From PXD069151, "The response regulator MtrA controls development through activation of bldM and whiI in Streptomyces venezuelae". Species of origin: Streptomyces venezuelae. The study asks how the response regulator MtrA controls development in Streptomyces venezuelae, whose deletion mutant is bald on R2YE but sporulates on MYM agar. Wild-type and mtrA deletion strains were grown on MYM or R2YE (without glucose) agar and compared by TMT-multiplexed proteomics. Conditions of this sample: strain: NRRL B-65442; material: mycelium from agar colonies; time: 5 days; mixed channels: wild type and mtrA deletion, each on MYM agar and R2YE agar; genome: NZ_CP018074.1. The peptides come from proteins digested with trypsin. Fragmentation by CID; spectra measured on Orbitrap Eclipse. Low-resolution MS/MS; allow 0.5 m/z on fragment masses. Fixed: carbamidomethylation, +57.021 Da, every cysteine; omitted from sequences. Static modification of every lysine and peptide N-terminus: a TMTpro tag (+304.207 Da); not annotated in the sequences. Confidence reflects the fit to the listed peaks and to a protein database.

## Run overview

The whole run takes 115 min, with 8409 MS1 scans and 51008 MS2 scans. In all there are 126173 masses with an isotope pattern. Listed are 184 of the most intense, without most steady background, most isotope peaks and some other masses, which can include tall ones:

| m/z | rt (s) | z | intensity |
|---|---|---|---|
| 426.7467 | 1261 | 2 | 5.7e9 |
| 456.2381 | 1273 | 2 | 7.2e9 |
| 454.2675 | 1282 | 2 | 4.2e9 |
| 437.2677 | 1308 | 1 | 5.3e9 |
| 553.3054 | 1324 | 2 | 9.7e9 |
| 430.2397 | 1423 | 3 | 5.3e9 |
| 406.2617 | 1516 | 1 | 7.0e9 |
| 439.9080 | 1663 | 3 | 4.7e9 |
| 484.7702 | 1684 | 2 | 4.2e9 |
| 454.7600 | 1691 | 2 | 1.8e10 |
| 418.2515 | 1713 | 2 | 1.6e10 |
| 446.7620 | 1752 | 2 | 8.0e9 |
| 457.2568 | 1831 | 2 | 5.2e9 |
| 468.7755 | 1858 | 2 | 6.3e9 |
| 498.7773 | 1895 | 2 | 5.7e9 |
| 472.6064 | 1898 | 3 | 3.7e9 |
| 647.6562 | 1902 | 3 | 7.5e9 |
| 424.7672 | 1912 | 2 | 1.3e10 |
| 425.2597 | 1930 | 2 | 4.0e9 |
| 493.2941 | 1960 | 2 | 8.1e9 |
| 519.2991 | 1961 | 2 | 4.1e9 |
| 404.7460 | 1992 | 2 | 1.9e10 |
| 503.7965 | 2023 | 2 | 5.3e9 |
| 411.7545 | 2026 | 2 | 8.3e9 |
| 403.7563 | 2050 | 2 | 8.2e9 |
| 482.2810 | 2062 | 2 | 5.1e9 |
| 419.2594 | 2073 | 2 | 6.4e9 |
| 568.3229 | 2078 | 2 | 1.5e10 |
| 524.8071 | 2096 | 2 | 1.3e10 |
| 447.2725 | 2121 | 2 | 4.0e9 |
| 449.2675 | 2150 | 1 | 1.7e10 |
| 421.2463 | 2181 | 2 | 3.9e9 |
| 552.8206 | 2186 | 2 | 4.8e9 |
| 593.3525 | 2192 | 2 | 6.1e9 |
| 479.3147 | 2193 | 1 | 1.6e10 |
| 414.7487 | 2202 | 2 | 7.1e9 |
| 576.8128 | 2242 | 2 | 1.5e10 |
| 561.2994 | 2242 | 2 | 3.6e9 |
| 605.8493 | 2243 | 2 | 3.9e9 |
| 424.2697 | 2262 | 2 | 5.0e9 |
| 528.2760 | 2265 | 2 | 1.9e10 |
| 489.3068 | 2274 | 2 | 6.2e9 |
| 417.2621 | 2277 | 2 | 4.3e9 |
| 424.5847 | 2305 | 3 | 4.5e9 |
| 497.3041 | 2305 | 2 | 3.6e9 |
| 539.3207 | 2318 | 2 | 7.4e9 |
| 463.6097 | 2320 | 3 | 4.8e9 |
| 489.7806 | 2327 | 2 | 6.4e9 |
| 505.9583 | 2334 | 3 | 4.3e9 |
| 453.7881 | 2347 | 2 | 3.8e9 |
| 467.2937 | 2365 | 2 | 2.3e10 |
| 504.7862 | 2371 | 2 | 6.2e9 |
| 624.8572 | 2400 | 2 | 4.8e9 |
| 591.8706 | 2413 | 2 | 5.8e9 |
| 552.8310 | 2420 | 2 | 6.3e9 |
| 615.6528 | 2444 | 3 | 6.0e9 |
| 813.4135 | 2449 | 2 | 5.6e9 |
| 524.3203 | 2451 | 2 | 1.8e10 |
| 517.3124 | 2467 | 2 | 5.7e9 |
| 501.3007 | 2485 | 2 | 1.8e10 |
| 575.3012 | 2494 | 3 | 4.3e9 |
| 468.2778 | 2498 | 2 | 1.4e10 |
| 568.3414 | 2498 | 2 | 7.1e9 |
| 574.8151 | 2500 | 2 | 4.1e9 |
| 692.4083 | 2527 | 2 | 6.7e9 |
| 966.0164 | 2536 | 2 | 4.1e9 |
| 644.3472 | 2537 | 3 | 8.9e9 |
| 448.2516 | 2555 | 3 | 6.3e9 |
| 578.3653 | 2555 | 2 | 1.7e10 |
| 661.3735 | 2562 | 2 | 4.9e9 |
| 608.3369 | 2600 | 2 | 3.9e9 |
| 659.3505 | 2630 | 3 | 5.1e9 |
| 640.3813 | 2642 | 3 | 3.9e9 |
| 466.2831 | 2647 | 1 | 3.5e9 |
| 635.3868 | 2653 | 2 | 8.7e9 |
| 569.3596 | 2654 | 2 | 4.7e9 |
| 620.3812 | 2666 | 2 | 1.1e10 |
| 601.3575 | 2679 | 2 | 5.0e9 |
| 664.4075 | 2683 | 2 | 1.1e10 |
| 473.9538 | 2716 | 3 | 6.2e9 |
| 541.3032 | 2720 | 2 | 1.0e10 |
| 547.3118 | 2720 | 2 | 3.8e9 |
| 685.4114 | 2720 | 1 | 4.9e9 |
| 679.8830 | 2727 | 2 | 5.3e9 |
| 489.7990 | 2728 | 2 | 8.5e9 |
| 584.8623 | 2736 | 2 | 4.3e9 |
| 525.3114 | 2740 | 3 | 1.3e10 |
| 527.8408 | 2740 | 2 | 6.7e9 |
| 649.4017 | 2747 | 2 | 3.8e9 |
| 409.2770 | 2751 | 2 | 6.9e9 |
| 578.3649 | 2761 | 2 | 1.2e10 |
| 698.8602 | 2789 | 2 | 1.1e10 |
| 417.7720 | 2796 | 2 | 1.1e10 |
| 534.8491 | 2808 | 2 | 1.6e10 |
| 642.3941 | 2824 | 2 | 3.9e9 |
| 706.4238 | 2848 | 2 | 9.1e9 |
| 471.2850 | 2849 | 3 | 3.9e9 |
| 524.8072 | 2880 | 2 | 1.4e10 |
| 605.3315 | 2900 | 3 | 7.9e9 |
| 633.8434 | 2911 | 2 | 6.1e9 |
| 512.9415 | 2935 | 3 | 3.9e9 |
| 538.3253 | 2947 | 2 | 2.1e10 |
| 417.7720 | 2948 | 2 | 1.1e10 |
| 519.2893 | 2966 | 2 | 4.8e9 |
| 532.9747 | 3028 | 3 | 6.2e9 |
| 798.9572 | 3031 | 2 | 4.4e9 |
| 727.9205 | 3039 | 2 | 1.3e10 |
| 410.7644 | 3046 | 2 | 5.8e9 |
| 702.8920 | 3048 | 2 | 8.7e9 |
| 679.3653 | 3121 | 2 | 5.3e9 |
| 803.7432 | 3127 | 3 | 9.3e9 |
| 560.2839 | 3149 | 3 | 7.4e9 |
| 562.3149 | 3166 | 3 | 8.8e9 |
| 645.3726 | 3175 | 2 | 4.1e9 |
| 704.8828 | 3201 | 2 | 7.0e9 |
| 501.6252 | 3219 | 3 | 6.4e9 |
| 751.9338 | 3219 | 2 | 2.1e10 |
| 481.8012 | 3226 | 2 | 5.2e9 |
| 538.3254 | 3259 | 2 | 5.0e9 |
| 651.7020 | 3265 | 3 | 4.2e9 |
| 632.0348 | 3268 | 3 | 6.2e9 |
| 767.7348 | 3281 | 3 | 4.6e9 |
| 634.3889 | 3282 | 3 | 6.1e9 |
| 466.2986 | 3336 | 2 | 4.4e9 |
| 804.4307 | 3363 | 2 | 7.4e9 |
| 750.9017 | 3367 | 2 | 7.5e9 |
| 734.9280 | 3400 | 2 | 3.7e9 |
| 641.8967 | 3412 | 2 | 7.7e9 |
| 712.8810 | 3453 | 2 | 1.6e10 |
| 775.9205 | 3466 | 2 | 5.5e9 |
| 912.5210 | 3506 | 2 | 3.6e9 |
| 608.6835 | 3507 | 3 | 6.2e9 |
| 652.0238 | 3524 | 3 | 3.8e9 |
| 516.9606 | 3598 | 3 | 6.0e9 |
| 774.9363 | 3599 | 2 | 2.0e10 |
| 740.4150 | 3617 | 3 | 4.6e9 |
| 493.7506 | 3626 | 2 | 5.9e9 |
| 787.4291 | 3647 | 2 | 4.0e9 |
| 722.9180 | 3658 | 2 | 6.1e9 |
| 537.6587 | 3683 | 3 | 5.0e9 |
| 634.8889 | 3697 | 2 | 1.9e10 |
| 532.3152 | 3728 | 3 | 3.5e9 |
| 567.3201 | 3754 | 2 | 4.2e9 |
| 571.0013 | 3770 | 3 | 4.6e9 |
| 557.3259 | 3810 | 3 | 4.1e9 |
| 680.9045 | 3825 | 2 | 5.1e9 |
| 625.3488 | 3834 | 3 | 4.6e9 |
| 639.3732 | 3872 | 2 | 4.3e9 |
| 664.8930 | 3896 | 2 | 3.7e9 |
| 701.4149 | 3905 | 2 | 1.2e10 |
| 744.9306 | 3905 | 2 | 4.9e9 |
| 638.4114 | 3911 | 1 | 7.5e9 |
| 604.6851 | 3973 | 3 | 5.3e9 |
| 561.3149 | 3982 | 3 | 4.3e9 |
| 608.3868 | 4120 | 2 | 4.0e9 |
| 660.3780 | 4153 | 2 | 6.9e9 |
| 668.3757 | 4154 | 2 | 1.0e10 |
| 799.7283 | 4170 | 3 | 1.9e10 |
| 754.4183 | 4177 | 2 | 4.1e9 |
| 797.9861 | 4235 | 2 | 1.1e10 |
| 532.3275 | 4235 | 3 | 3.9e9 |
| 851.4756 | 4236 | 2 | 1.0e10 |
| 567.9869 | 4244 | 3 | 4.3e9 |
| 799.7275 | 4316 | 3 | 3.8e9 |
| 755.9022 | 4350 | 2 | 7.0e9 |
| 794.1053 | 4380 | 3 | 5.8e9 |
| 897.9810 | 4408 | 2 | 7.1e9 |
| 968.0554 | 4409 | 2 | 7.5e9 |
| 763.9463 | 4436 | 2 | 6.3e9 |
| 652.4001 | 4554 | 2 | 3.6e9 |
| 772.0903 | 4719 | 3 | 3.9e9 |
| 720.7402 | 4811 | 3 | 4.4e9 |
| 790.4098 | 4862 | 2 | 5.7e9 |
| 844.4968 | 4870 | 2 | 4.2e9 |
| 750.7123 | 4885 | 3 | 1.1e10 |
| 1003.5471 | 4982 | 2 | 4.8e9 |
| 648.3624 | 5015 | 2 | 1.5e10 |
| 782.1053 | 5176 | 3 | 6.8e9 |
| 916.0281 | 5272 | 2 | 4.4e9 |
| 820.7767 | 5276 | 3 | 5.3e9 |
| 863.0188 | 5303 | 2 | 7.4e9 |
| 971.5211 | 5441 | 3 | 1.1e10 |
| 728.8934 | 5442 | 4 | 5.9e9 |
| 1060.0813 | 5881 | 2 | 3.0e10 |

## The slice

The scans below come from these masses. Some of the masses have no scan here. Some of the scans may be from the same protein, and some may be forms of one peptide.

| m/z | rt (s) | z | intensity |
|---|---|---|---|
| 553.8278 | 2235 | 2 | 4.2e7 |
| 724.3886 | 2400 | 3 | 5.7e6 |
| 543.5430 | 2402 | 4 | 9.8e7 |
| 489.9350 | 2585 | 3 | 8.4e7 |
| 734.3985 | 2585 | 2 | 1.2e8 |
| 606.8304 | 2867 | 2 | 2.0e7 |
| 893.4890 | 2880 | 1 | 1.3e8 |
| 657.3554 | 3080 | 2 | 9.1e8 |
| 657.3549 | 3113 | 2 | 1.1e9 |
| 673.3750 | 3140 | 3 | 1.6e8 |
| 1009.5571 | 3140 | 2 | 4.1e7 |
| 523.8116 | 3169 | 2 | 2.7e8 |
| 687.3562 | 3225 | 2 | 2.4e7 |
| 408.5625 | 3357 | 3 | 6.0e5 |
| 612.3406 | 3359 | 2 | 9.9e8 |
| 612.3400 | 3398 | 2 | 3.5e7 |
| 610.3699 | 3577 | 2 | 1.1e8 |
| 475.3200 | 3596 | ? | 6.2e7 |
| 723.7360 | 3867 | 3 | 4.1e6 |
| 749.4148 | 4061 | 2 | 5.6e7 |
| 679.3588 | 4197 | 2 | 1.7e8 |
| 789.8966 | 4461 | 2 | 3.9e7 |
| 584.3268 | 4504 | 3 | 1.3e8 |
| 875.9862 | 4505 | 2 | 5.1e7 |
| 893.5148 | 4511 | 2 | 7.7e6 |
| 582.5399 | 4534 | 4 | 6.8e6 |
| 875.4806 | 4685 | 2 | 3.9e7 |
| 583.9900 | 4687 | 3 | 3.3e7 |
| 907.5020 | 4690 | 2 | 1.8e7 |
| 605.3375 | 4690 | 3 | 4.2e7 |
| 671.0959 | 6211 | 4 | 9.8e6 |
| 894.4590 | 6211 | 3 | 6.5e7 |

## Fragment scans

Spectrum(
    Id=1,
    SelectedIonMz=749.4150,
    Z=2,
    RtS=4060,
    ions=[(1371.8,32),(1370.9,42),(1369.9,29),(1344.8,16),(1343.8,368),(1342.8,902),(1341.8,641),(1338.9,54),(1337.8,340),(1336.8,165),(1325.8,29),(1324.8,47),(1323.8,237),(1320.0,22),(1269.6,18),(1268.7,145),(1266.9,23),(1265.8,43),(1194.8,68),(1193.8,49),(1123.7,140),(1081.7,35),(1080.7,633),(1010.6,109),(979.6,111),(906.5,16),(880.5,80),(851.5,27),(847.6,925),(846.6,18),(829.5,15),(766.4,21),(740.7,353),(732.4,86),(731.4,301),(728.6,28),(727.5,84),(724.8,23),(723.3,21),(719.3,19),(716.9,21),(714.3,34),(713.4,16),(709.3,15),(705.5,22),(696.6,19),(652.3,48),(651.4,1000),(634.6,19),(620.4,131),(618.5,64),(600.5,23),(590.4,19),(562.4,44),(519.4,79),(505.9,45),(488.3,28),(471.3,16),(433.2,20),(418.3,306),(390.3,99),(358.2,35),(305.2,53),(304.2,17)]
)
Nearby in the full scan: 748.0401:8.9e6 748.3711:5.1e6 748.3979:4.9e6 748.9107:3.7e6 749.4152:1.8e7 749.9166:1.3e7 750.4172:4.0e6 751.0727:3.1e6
Putative peptide: ITVNDYLAER
Reliability: very strong, 99%
Fragment matches: y2 (304.2), y3-NH3 (358.2), a1 (390.3), b1 (418.3), y4-NH3 (471.3), y4 (488.3), b2 (519.4), b3-H2O (600.5), b3 (618.5), y5 (651.4), y5 isotope (652.3), precursor-H2O++ (740.7), y6 (766.4), b5 (847.6), y7 (880.5), y8 (979.6), b6 (1010.6), y9 (1080.7), y9 isotope (1081.7), b7 (1123.7), b8 (1194.8), b9 (1323.8), b9 isotope (1324.8)

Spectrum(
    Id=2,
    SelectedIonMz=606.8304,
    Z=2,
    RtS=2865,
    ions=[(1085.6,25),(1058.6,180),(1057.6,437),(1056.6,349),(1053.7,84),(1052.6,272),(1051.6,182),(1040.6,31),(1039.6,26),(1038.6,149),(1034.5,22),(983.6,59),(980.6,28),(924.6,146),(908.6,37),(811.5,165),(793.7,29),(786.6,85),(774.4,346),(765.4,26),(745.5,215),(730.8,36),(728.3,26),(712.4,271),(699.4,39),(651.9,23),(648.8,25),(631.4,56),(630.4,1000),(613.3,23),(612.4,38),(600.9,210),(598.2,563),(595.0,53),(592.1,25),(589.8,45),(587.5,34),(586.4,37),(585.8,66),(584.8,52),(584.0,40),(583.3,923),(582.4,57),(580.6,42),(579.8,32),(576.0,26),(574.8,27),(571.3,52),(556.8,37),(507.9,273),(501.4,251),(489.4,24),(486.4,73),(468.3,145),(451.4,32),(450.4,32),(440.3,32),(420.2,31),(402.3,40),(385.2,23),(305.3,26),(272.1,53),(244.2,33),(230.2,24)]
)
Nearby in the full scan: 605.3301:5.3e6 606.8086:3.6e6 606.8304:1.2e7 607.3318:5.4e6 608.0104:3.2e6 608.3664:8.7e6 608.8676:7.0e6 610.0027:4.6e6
Putative peptide: YDEVLNR
Reliability: very strong, 99%
Fragment matches: y2-NH3 (272.1), y3-NH3 (385.2), y3 (402.3), a1 (440.3), b1 (468.3), y4 (501.4), b2 (583.3), precursor-H2O++ (598.2), y5-H2O (612.4), y5 (630.4), y5 isotope (631.4), b3 (712.4), y6-NH3 (728.3), y6 (745.5), b4 (811.5), b5 (924.6), b6 (1038.6), b6 isotope (1039.6)

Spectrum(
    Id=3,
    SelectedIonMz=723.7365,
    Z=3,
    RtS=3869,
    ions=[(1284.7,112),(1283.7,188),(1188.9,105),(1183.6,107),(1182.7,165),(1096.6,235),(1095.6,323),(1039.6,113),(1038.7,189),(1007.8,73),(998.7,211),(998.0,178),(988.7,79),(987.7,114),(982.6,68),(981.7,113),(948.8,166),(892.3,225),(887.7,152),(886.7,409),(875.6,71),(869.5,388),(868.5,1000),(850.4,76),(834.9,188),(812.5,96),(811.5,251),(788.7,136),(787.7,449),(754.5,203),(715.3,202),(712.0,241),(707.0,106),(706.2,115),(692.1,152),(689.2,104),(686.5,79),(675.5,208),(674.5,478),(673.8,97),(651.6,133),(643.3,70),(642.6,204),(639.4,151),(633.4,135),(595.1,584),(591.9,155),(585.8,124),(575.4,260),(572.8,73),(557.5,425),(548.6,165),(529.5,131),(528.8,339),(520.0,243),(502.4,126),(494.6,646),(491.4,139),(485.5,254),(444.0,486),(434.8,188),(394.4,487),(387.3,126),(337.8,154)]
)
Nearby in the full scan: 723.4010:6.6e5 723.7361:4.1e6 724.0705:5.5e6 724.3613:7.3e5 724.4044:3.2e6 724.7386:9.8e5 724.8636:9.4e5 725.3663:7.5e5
Putative peptide: AQAVIVTSGGIGGN[Deamidated]HDLVR
Reliability: very strong, 98%
Fragment matches: y3 (387.3), b5++ (394.4), b6++ (444.0), y9++ (491.4), b7++ (494.6), y4 (502.4), y10++ (520.0), y11++ (548.6), b9-H2O++ or b3-H2O (557.5), b3 (575.4), y12++ (591.9), b10++ (595.1), y5 (639.4), y13++ or b11-H2O++ (642.6), b11++ (651.6), b4 (674.5), b4 isotope (675.5), y14++ (692.1), y6 (754.5), b5 (787.7), b5 isotope (788.7), y7 (811.5), y7 isotope (812.5), b15++ (834.9), y8-H2O (850.4), y8 (868.5), y8 isotope (869.5), b6 (886.7), b6 isotope (887.7), b16++ (892.3), b17++ (948.8), y9 (981.7), y9 isotope (982.6), b7 (987.7), b7 isotope (988.7), b18++ (998.0), y10 (1038.7), y10 isotope (1039.6), y11 (1095.6), y11 isotope (1096.6), y12 (1182.7), y12 isotope (1183.6), b10 (1188.9), y13 (1283.7), y13 isotope (1284.7)

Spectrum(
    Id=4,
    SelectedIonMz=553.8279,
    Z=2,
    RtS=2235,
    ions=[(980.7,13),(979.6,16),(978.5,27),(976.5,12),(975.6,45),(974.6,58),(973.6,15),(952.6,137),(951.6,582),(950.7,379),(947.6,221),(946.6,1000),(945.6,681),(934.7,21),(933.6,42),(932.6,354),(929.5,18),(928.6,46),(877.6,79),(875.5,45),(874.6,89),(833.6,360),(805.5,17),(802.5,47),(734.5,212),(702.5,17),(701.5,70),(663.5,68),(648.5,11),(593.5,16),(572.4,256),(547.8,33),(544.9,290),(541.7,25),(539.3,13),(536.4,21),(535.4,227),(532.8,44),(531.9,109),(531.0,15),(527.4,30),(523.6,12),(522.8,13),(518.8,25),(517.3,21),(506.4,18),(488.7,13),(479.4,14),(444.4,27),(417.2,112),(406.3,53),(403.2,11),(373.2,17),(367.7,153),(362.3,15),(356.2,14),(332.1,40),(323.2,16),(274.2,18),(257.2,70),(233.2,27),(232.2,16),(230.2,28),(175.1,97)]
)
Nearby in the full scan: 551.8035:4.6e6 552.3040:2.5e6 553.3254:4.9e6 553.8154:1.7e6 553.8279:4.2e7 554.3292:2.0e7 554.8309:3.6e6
Putative peptide: TEQAVVR
Reliability: very strong, 99%
Fragment matches: y1 (175.1), y2-NH3 (257.2), b1 (406.3), y4 (444.4), b2-H2O (517.3), b2 (535.4), b2 isotope (536.4), precursor-H2O++ (544.9), y5 (572.4), b3 (663.5), y6 (701.5), y6 isotope (702.5), b4 (734.5), b5 (833.6), b6 (932.6), b6 isotope (933.6)

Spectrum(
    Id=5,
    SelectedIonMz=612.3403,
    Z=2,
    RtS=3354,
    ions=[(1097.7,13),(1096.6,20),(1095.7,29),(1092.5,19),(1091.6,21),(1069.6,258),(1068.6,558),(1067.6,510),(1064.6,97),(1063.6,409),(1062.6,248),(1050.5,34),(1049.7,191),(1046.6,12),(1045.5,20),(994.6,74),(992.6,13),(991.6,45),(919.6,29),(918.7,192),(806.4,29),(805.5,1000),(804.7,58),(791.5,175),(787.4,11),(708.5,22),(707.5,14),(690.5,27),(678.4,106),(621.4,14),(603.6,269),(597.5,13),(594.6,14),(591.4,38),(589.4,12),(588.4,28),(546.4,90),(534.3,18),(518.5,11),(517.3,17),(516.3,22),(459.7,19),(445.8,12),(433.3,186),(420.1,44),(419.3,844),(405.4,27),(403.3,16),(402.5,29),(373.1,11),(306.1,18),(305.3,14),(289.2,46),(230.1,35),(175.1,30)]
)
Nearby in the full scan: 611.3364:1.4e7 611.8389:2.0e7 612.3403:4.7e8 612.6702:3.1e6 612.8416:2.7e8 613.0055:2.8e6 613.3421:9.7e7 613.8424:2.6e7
Putative peptide: QLGSDIMR
Reliability: very strong, 99%
Fragment matches: y1 (175.1), y2-NH3 (289.2), a1 (405.4), y3 (419.3), y3 isotope (420.1), b1 (433.3), y4-H2O (516.3), b2 (546.4), precursor-H2O++ (603.6), y6 (678.4), b4 (690.5), y7 (791.5), b5 (805.5), b5 isotope (806.4), b6 (918.7), b6 isotope (919.6), b7 (1049.7), b7 isotope (1050.5)

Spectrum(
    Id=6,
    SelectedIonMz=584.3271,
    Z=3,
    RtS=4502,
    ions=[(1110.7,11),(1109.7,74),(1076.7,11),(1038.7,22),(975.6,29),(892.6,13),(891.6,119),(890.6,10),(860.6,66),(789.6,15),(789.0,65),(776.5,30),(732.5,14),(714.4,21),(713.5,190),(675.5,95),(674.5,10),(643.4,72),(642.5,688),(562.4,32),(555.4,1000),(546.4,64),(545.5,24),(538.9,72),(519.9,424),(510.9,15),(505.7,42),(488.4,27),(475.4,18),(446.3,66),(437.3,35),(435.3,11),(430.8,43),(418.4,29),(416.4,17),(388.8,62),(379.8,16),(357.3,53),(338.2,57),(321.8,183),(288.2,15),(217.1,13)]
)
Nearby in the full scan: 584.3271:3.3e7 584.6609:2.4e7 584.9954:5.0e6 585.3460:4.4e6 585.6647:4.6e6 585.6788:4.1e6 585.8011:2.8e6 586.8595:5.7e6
Putative peptide: TVGITDFAPEQIR
Reliability: very strong, 99%
Fragment matches: y5++ (321.8), y6++ (357.3), b5++ (388.8), y3 (416.4), y7++ (430.8), b6-H2O++ (437.3), b6++ (446.3), b7++ (519.9), y9++ (538.9), y4 (545.5), b8-H2O++ (546.4), b8++ (555.4), b3 (562.4), y5 (642.5), y5 isotope (643.4), b4 (675.5), y6 (713.5), y6 isotope (714.4), b5 (776.5), b12++ (789.0), y7 (860.6), b6 (891.6), b6 isotope (892.6), y8 (975.6), b7 (1038.7), y9 (1076.7), b8 (1109.7), b8 isotope (1110.7)

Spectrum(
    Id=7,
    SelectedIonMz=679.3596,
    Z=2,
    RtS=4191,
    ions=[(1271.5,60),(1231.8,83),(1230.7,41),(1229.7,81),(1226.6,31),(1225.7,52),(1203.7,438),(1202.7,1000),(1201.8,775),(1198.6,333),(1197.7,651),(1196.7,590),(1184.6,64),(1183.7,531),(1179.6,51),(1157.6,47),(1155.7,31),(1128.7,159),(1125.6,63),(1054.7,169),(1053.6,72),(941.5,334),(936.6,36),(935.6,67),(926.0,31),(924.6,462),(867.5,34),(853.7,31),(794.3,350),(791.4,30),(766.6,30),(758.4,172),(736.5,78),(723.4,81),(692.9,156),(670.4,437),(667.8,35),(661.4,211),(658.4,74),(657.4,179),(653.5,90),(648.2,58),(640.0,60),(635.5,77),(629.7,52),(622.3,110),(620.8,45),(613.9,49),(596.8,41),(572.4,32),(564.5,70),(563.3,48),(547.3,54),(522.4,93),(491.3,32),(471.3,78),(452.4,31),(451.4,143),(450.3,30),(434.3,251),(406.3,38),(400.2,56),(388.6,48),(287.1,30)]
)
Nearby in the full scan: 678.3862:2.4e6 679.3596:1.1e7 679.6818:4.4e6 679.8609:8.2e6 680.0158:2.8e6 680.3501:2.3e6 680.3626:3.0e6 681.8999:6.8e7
Putative peptide: EGMTAFLER
Reliability: very strong, 99%
Fragment matches: y2-NH3 (287.1), y3-NH3 (400.2), a1 (406.3), b1 (434.3), b2 (491.3), y4-NH3 (547.3), y4 (564.5), b3 (622.3), y5 (635.5), precursor-H2O++ (670.4), b4 (723.4), y6 (736.5), b5 (794.3), y7 (867.5), y8 (924.6), b6 (941.5), b7 (1054.7), a8 (1155.7), b8 (1183.7), b8 isotope (1184.6)

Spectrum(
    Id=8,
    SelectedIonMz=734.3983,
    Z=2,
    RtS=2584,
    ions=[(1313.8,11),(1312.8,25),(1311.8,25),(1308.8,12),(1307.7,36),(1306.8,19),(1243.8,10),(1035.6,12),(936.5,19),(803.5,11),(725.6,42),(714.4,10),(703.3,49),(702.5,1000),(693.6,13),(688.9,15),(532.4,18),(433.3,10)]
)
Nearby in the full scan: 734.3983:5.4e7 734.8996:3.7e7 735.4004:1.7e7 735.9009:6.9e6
Putative peptide: GAVTVATNM[Oxidation]AGR
Reliability: strong, 90%
Fragment matches: b3 (532.4), precursor-H2O++ (725.6), b6 (803.5)

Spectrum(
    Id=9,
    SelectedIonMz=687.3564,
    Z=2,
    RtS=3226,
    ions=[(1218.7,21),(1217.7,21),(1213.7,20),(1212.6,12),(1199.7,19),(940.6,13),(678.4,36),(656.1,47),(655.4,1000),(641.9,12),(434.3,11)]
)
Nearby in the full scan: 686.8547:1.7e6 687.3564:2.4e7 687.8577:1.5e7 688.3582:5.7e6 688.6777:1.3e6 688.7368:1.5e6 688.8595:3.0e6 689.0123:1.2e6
Putative peptide: EGM[Oxidation]TAFLER
Reliability: strong, 90%
Fragment matches: b1 (434.3), precursor-H2O++ (678.4), b8 (1199.7)

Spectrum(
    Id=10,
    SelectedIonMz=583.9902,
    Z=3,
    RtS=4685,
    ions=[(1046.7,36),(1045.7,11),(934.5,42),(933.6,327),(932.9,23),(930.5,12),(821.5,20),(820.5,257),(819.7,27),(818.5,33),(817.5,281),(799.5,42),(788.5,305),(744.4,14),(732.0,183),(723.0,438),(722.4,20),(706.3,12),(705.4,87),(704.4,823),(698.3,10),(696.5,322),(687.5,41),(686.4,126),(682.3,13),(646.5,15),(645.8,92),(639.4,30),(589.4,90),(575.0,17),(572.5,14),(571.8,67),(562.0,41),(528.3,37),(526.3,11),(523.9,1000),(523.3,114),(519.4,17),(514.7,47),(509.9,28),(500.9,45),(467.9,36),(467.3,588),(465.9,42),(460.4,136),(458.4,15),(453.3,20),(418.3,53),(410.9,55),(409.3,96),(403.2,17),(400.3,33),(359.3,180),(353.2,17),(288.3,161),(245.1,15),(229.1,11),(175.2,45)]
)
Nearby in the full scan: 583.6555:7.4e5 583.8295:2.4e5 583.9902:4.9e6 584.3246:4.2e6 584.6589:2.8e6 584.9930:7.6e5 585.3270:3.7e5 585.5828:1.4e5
Putative peptide: ITGEDLIDETALR
Reliability: very strong, 99%
Fragment matches: y1 (175.2), y2 (288.3), y3 (359.3), y7-H2O++ (400.3), y7++ (409.3), b1 (418.3), y4 (460.4), y8++ (465.9), b6++ (467.3), b2 (519.4), y9++ (523.3), y5 (589.4), b9++ (645.8), y6-H2O (686.4), b10++ (696.5), y6 (704.4), b11-H2O++ (723.0), b11++ (732.0), b12++ (788.5), y7-H2O (799.5), y7 (817.5), y7 isotope (818.5), b5 (820.5), b5 isotope (821.5), y8 (930.5), b6 (933.6), b6 isotope (934.5), b7 (1046.7)

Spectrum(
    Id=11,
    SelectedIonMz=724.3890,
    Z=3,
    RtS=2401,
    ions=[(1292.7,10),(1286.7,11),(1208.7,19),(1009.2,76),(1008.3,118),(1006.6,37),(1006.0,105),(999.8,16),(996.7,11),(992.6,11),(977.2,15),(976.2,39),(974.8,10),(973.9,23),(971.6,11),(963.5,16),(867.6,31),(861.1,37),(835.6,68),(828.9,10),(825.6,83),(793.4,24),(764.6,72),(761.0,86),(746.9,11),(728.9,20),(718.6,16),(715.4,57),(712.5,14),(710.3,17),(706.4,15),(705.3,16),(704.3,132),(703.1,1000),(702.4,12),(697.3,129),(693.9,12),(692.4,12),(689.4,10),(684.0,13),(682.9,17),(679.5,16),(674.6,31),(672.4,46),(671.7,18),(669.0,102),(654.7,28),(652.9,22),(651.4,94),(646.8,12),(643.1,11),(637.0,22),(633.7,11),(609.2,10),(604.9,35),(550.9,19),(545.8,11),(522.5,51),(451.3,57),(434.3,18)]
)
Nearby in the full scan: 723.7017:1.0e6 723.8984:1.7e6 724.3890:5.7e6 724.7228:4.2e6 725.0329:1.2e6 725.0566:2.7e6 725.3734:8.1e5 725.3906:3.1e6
Putative peptide: RYNEGM[Oxidation]HQAIEAK
Reliability: very strong, 99%
Fragment matches: y1 (451.3), y2 (522.5), b7++ (604.9), y3 (651.4), y9++ (652.9), b8++ (669.0), b10++ (761.0), y4 (764.6), b11++ (825.6), y5 (835.6), b12++ (861.1), b4 (867.6)

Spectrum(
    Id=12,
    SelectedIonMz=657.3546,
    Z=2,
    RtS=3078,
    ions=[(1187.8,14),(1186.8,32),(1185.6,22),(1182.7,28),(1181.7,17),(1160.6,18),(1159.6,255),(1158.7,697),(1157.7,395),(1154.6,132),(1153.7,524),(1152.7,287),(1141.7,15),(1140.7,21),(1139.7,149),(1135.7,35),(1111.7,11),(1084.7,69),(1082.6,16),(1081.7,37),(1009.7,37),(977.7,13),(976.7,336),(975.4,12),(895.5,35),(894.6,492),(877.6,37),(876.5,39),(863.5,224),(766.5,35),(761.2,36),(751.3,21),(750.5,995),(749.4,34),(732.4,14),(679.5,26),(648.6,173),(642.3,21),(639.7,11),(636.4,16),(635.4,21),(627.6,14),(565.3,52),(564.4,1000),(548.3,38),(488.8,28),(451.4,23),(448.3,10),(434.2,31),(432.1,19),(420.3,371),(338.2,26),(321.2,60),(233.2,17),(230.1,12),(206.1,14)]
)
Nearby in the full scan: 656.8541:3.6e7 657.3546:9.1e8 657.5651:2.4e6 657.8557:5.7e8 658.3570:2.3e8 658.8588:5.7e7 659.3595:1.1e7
Putative peptide: DQSDLIYR
Reliability: very strong, 98%
Fragment matches: y2-NH3 (321.2), y2 (338.2), b1 (420.3), y3-NH3 (434.2), y3 (451.4), b2 (548.3), y4 (564.4), y4 isotope (565.3), b3 (635.4), precursor-H2O++ (648.6), y5 (679.5), b4-H2O (732.4), y6-NH3 (749.4), b4 (750.5), b4 isotope (751.3), y6 (766.5), b5 (863.5), y7-H2O (876.5), y7 (894.6), y7 isotope (895.5), b6 (976.7), b6 isotope (977.7), b7 (1139.7), b7 isotope (1140.7)

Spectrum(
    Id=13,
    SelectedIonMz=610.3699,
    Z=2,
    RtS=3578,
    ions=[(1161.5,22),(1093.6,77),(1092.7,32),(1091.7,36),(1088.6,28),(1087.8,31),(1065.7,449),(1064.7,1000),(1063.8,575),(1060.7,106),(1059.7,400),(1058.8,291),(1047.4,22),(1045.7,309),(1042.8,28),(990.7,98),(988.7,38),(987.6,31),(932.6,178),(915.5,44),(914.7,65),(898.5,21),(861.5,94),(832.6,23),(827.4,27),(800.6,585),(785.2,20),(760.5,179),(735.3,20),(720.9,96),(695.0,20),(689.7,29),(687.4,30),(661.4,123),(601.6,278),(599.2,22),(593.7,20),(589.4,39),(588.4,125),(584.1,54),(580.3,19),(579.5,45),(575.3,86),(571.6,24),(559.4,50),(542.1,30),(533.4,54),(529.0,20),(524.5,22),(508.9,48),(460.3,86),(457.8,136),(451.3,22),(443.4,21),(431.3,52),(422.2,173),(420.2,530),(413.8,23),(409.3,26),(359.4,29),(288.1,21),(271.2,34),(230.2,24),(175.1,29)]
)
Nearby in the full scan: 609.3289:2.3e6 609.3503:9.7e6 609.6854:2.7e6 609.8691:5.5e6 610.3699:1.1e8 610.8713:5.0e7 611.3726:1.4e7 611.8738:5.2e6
Putative peptide: DLQVTAIR
Reliability: very strong, 99%
Fragment matches: y1 (175.1), y2 (288.1), y3 (359.4), b1 (420.2), y4-NH3 (443.4), y4 (460.3), b2 (533.4), y5 (559.4), precursor-H2O++ (601.6), b3 (661.4), y6 (687.4), b4 (760.5), y7 (800.6), b5 (861.5), b6 (932.6), b7 (1045.7)

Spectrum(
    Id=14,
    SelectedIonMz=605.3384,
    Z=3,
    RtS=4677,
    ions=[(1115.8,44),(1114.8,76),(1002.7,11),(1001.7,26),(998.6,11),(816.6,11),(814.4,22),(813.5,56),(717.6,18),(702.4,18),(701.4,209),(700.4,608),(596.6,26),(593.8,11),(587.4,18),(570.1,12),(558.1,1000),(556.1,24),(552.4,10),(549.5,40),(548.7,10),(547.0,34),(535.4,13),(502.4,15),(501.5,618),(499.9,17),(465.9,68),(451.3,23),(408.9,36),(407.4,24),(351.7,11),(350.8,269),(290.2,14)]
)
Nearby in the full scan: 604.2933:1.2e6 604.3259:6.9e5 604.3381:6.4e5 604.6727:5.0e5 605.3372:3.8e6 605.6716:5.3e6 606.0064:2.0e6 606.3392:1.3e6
Putative peptide: LALDVNALPPTDDR
Reliability: strong, 90%
Fragment matches: y6++ (350.8), y7++ (407.4), b5++ (408.9), b6++ (465.9), b7++ (501.5), b8++ (558.1), y6 (700.4), y6 isotope (701.4), b4 (717.6), y7 (813.5), y7 isotope (814.4), b5 (816.6), y9 (998.6), b7 (1001.7), b7 isotope (1002.7), b8 (1114.8), b8 isotope (1115.8)

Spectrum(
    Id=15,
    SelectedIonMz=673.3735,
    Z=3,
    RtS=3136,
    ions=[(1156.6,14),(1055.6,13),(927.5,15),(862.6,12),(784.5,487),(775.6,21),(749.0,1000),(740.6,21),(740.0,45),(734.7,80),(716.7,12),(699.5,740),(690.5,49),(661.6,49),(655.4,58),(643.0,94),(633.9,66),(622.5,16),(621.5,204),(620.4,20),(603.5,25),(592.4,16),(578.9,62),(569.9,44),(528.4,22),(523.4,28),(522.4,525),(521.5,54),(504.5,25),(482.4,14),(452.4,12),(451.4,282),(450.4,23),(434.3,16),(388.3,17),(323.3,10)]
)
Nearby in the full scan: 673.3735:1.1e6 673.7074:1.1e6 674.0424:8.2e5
Putative peptide: ESASTM[Oxidation]QTQLVAK
Reliability: very strong, 99%
Fragment matches: y1 (451.4), y1 isotope (452.4), y2-H2O (504.5), b2 (521.5), y2 (522.4), y2 isotope (523.4), b7++ (528.4), b8-H2O++ (569.9), b8++ (578.9), b3 (592.4), y3-H2O (603.5), y3 (621.5), y3 isotope (622.5), b9-H2O++ (633.9), b9++ (643.0), b10-H2O++ (690.5), b10++ (699.5), y4 (734.7), b11-H2O++ (740.0), b11++ (749.0), b12-H2O++ (775.6), b12++ (784.5), y5 (862.6), b6 (927.5), b7 (1055.6), b8 (1156.6)

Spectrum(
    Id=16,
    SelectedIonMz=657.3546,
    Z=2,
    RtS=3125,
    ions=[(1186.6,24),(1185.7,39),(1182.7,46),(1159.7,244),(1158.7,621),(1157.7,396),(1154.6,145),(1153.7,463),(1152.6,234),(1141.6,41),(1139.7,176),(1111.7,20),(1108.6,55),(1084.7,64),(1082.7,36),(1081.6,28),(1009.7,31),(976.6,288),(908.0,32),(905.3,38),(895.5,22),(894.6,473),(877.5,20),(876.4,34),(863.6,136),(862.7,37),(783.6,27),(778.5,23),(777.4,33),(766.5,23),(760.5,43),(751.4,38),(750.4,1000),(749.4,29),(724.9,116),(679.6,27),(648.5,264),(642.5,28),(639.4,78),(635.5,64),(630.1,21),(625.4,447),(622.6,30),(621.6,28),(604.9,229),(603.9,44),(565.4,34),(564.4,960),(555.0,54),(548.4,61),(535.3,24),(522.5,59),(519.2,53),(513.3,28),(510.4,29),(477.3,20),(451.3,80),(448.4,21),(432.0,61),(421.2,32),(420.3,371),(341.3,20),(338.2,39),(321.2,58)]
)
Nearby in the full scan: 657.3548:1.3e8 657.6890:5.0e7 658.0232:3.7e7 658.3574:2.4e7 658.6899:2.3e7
The same precursor as scan 12. The peaks in common include that scan's b6, b7, y2, y3, y4, y5, y6 and y7.
Putative peptide: DQSDLIYR
Reliability: very strong, 99%
Fragment matches: y2-NH3 (321.2), y2 (338.2), b1 (420.3), b1 isotope (421.2), y3 (451.3), b2 (548.4), y4 (564.4), y4 isotope (565.4), b3 (635.5), precursor-H2O++ (648.5), y5 (679.6), y6-NH3 (749.4), b4 (750.4), b4 isotope (751.4), y6 (766.5), b5 (863.6), y7 (894.6), y7 isotope (895.5), b6 (976.6), a7 (1111.7), b7 (1139.7)

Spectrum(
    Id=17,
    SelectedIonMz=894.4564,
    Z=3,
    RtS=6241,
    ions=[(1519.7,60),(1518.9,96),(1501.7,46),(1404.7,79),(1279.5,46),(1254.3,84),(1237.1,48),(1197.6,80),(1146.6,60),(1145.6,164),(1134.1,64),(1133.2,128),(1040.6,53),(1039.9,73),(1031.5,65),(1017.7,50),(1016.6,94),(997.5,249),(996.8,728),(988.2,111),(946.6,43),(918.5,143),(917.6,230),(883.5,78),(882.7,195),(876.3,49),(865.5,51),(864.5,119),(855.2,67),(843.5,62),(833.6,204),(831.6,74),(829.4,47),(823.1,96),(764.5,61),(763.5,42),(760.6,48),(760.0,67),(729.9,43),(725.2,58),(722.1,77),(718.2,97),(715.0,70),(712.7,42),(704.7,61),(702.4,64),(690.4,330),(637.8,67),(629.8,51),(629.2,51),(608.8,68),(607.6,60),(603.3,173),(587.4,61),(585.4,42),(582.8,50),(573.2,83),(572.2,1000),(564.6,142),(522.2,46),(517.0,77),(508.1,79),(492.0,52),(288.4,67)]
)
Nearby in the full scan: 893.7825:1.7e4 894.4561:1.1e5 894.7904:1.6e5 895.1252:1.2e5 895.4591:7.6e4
Putative peptide: IADQVNSIEEDFVNLSDAELR
Reliability: very strong, 99%
Fragment matches: y5-H2O (585.4), y5 (603.3), y6 (690.4), b10++ (702.4), b5 (831.6), b12++ (833.6), y8 or a6 (917.6), b15++ (996.8), y9 (1016.6), y9 isotope (1017.7), b18++ (1133.2), b8 or y10-H2O (1145.6), b19++ (1197.6), b20++ (1254.3), b11 (1518.9)

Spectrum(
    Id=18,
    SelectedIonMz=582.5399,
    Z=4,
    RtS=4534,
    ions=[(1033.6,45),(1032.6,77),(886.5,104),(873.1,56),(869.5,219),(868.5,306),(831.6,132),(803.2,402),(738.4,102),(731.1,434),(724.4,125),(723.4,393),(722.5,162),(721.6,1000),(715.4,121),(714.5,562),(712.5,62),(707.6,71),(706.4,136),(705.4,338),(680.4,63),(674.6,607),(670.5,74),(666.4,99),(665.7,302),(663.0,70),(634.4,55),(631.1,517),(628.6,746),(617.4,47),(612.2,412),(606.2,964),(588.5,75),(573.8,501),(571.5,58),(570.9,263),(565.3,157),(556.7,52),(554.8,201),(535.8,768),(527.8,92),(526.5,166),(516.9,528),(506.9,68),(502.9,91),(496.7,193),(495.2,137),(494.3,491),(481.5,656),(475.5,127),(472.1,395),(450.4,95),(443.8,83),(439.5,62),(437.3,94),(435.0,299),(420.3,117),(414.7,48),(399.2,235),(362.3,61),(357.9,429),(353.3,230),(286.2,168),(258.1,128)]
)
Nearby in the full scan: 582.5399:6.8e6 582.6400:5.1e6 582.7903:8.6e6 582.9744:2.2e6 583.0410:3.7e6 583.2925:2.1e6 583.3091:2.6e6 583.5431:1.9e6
Putative peptide: DSHALALQDWYGTAGFDR
Reliability: very strong, 99%
Fragment matches: y7++ (362.3), b5++ (414.7), b1 (420.3), y3 (437.3), y8++ (443.8), b6++ (450.4), y4 (494.3), y4 isotope (495.2), b7++ (506.9), y9-H2O++ (527.8), y5 (565.3), b8++ (570.9), b9++ (628.6), y6 (666.4), b10-H2O++ (712.5), b10++ (721.6), y7 (723.4), y7 isotope (724.4), b11++ (803.2), b12++ (831.6), b13-H2O++ (873.1), y8 (886.5)

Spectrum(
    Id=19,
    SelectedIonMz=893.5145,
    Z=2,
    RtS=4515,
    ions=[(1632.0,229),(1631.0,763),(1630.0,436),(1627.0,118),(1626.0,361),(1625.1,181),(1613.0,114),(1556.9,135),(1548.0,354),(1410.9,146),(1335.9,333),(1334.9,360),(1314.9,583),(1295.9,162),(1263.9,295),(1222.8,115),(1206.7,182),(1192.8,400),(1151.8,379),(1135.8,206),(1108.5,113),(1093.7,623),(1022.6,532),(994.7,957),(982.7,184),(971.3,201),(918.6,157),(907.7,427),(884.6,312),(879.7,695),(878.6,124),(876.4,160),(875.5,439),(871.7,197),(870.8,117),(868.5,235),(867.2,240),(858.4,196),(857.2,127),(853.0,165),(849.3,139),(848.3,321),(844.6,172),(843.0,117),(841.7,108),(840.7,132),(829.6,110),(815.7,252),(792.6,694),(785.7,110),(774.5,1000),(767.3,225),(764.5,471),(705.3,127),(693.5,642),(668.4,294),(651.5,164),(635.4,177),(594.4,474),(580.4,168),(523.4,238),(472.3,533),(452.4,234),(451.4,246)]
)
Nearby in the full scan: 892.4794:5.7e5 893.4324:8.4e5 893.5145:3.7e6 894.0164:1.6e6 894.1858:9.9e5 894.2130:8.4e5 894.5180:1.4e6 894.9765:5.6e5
Putative peptide: FAAVVDDIAEK
Reliability: very strong, 99%
Fragment matches: y1 (451.4), b2 (523.4), y2 (580.4), b3 (594.4), y3 (651.5), b4 (693.5), y4 (764.5), b5-H2O (774.5), b5 (792.6), y5 (879.7), precursor-H2O++ (884.6), b6 (907.7), y6 (994.7), b7 (1022.6), y7 (1093.7), b8 (1135.8), y8 (1192.8), b9 (1206.7), y9 (1263.9), y10 (1334.9)

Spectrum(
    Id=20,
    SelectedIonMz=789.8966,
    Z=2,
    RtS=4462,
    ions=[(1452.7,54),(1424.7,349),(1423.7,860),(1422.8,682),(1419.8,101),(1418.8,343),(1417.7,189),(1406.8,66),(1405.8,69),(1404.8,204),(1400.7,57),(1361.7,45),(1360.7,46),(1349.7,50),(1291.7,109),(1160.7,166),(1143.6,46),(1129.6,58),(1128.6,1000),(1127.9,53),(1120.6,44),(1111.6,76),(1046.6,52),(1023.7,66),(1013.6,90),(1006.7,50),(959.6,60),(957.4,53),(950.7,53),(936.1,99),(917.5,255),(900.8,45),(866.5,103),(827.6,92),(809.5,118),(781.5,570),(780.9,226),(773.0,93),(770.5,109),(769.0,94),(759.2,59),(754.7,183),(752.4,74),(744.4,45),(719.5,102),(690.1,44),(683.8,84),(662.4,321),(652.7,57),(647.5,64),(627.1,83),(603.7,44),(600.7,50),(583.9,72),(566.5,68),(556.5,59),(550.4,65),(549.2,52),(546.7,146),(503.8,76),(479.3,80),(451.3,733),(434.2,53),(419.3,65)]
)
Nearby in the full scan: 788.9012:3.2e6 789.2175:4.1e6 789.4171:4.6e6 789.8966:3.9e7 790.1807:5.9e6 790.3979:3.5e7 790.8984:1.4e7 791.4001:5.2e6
Putative peptide: NNEFGFDYLR
Reliability: very strong, 99%
Fragment matches: b1 (419.3), y3 (451.3), y4 (566.5), b3 (662.4), y6-H2O (752.4), y6 (770.5), precursor-H2O++ (780.9), b4 (809.5), b5 (866.5), y7 (917.5), b6 (1013.6), y8 (1046.6), b7-NH3 (1111.6), b7 (1128.6), b7 isotope (1129.6), y9-NH3 (1143.6), y9 (1160.7), b8 (1291.7), b9 (1404.8), b9 isotope (1405.8)

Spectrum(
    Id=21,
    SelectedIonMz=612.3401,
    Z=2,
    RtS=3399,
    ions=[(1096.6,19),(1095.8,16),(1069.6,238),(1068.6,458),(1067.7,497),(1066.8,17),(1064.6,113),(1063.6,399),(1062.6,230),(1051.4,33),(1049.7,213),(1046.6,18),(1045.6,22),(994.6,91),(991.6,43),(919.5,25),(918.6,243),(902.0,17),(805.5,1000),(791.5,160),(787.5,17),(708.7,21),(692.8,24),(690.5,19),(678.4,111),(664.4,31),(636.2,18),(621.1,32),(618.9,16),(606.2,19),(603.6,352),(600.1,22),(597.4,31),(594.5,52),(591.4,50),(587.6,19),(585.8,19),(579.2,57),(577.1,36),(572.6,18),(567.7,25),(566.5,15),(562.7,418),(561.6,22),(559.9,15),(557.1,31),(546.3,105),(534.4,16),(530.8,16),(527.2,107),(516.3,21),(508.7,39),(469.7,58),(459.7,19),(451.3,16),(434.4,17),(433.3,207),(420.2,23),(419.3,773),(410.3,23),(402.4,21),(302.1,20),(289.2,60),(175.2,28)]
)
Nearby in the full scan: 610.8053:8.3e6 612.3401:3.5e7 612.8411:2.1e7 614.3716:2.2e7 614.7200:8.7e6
The same precursor as scan 5. The peaks in common include that scan's b4, b5, b6, b7, y1, y3, y6 and y7.
Putative peptide: QLGSDIMR
Reliability: very strong, 99%
Fragment matches: y1 (175.2), y2-NH3 (289.2), y3-NH3 (402.4), y3 (419.3), y3 isotope (420.2), b1 (433.3), b1 isotope (434.4), y4-H2O (516.3), b2 (546.3), precursor-H2O++ (603.6), y6 (678.4), b4 (690.5), y7 (791.5), b5 (805.5), b6 (918.6), b6 isotope (919.5), b7 (1049.7)

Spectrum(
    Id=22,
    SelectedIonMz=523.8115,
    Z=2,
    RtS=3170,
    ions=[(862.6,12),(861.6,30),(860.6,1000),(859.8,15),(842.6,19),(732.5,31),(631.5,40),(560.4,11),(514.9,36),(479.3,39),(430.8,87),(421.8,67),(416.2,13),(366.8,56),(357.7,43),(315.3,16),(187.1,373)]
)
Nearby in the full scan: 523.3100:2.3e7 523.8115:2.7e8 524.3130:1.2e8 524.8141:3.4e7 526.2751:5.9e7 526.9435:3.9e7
Putative peptide: IAAATQPA
Reliability: very strong, 99%
Fragment matches: y2 (187.1), y3 (315.3), precursor-H2O++ (514.9), b4 (631.5), b5 (732.5), b6-H2O (842.6), b6 (860.6), b6 isotope (861.6)

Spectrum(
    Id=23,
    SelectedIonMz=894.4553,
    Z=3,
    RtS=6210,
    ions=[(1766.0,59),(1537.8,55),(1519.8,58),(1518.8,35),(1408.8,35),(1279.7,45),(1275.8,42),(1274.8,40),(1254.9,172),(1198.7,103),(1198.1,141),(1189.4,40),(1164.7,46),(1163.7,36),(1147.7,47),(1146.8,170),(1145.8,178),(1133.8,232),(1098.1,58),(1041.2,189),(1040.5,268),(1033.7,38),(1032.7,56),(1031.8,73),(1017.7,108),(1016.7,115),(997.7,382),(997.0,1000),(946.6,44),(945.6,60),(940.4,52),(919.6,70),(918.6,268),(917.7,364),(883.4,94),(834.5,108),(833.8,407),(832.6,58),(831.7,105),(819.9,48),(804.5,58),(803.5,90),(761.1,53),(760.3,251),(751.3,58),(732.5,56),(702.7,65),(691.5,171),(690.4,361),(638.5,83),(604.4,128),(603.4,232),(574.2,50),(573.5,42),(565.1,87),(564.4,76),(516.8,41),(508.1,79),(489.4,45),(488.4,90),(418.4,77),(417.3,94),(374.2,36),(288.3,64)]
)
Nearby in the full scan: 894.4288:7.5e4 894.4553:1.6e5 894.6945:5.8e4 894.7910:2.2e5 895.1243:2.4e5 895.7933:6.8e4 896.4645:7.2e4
Same precursor as scan 17. Shared peaks include scan 17's b5, b10++, b12++, y5, y6 and y9.
Putative peptide: IADQVNSIEEDFVNLSDAELR
Reliability: very strong, 99%
Fragment matches: y2 (288.3), y3 (417.3), y4 (488.4), y5 (603.4), y6 (690.4), y6 isotope (691.5), b10++ (702.7), b4 (732.5), b11++ or y13-H2O++ (760.3), y7 (803.5), y7 isotope (804.5), b5 (831.7), b5 isotope (832.6), b12++ (833.8), b13++ (883.4), y8 (917.7), y8 isotope (918.6), b6 (945.6), b6 isotope (946.6), y9 (1016.7), b7 (1032.7), b7 isotope (1033.7), b16++ (1040.5), b8 (1145.8), y10 (1163.7), b9 (1274.8), y13-NH3 (1519.8)

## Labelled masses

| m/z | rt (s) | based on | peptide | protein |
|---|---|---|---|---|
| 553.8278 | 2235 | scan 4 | TEQAVVR | Tellurite resistance TerB (A0A5P2DCR6) |
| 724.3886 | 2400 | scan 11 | RYNEGM[Oxidation]HQAIEAK | secA |
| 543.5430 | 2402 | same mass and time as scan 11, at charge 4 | RYNEGM[Oxidation]HQAIEAK | secA |
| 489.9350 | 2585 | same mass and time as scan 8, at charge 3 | GAVTVATNM[Oxidation]AGR | secA |
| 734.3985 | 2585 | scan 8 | GAVTVATNM[Oxidation]AGR | secA |
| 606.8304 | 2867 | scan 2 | YDEVLNR | secA |
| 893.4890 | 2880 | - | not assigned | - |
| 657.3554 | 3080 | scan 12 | DQSDLIYR | secA |
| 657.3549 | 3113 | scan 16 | DQSDLIYR | secA |
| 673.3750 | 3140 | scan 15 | ESASTM[Oxidation]QTQLVAK | Tellurite resistance TerB (A0A5P2DCR6) |
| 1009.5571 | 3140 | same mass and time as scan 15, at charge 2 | ESASTM[Oxidation]QTQLVAK | Tellurite resistance TerB (A0A5P2DCR6) |
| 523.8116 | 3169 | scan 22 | IAAATQPA | gatD |
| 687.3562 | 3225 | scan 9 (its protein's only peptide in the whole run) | EGM[Oxidation]TAFLER | Enoyl-CoA hydratase family protein (A0A5P2CJ83) (rests on one peptide) |
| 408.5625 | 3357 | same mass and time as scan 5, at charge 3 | QLGSDIMR | secA |
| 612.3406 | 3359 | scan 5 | QLGSDIMR | secA |
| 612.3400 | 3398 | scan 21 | QLGSDIMR | secA |
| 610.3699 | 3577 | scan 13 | DLQVTAIR | FAD-binding dehydrogenase (A0A5P2B464) |
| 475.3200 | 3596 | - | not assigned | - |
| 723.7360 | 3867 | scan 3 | AQAVIVTSGGIGGN[Deamidated]HDLVR | FAD-binding dehydrogenase (A0A5P2B464) |
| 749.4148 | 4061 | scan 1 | ITVNDYLAER | secA |
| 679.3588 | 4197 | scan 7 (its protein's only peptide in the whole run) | EGMTAFLER | Enoyl-CoA hydratase family protein (A0A5P2CJ83) (rests on one peptide) |
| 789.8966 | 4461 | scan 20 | NNEFGFDYLR | secA |
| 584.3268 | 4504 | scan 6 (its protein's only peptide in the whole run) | TVGITDFAPEQIR | NAD-dependent dehydratase (A0A5P2AX89) (rests on one peptide) |
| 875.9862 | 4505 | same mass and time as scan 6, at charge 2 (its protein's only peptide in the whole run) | TVGITDFAPEQIR | NAD-dependent dehydratase (A0A5P2AX89) (rests on one peptide) |
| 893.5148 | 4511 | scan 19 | FAAVVDDIAEK | secA |
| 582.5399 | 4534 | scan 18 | DSHALALQDWYGTAGFDR | FAD-binding dehydrogenase (A0A5P2B464) |
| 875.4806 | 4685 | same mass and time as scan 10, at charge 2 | ITGEDLIDETALR | FAD-binding dehydrogenase (A0A5P2B464) |
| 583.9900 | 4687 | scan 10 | ITGEDLIDETALR | FAD-binding dehydrogenase (A0A5P2B464) |
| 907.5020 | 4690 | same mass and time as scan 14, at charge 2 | LALDVNALPPTDDR | gatD |
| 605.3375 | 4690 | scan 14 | LALDVNALPPTDDR | gatD |
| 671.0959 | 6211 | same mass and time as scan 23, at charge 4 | IADQVNSIEEDFVNLSDAELR | a variant or close relative of secA |
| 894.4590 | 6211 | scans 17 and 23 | IADQVNSIEEDFVNLSDAELR | a variant or close relative of secA |

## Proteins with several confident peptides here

- Scans 1, 2, 5, 8, 11, 12, 16, 17, 19, 20, 21 and 23: 9 peptides of Protein translocase subunit SecA (secA, A0A5P2CGK8) or of its close relatives.
- Scans 3, 10, 13 and 18: 4 peptides of FAD-binding dehydrogenase (DEJ46_31595, A0A5P2B464). These scans cover residues 67-84, 216-234, 409-421 and 438-445 of its 551 residues.
- Scans 4 and 15: 2 peptides of Tellurite resistance TerB (DEJ51_00630, A0A5P2DCR6). These scans cover residues 9-21 and 130-136 of its 151 residues.
- Scans 14 and 22: 2 peptides of Lipid II isoglutaminyl synthase (glutamine-hydrolyzing) subunit GatD (gatD, A0A5P2AZA5). These scans cover residues 212-225 and 235-242 of its 242 residues.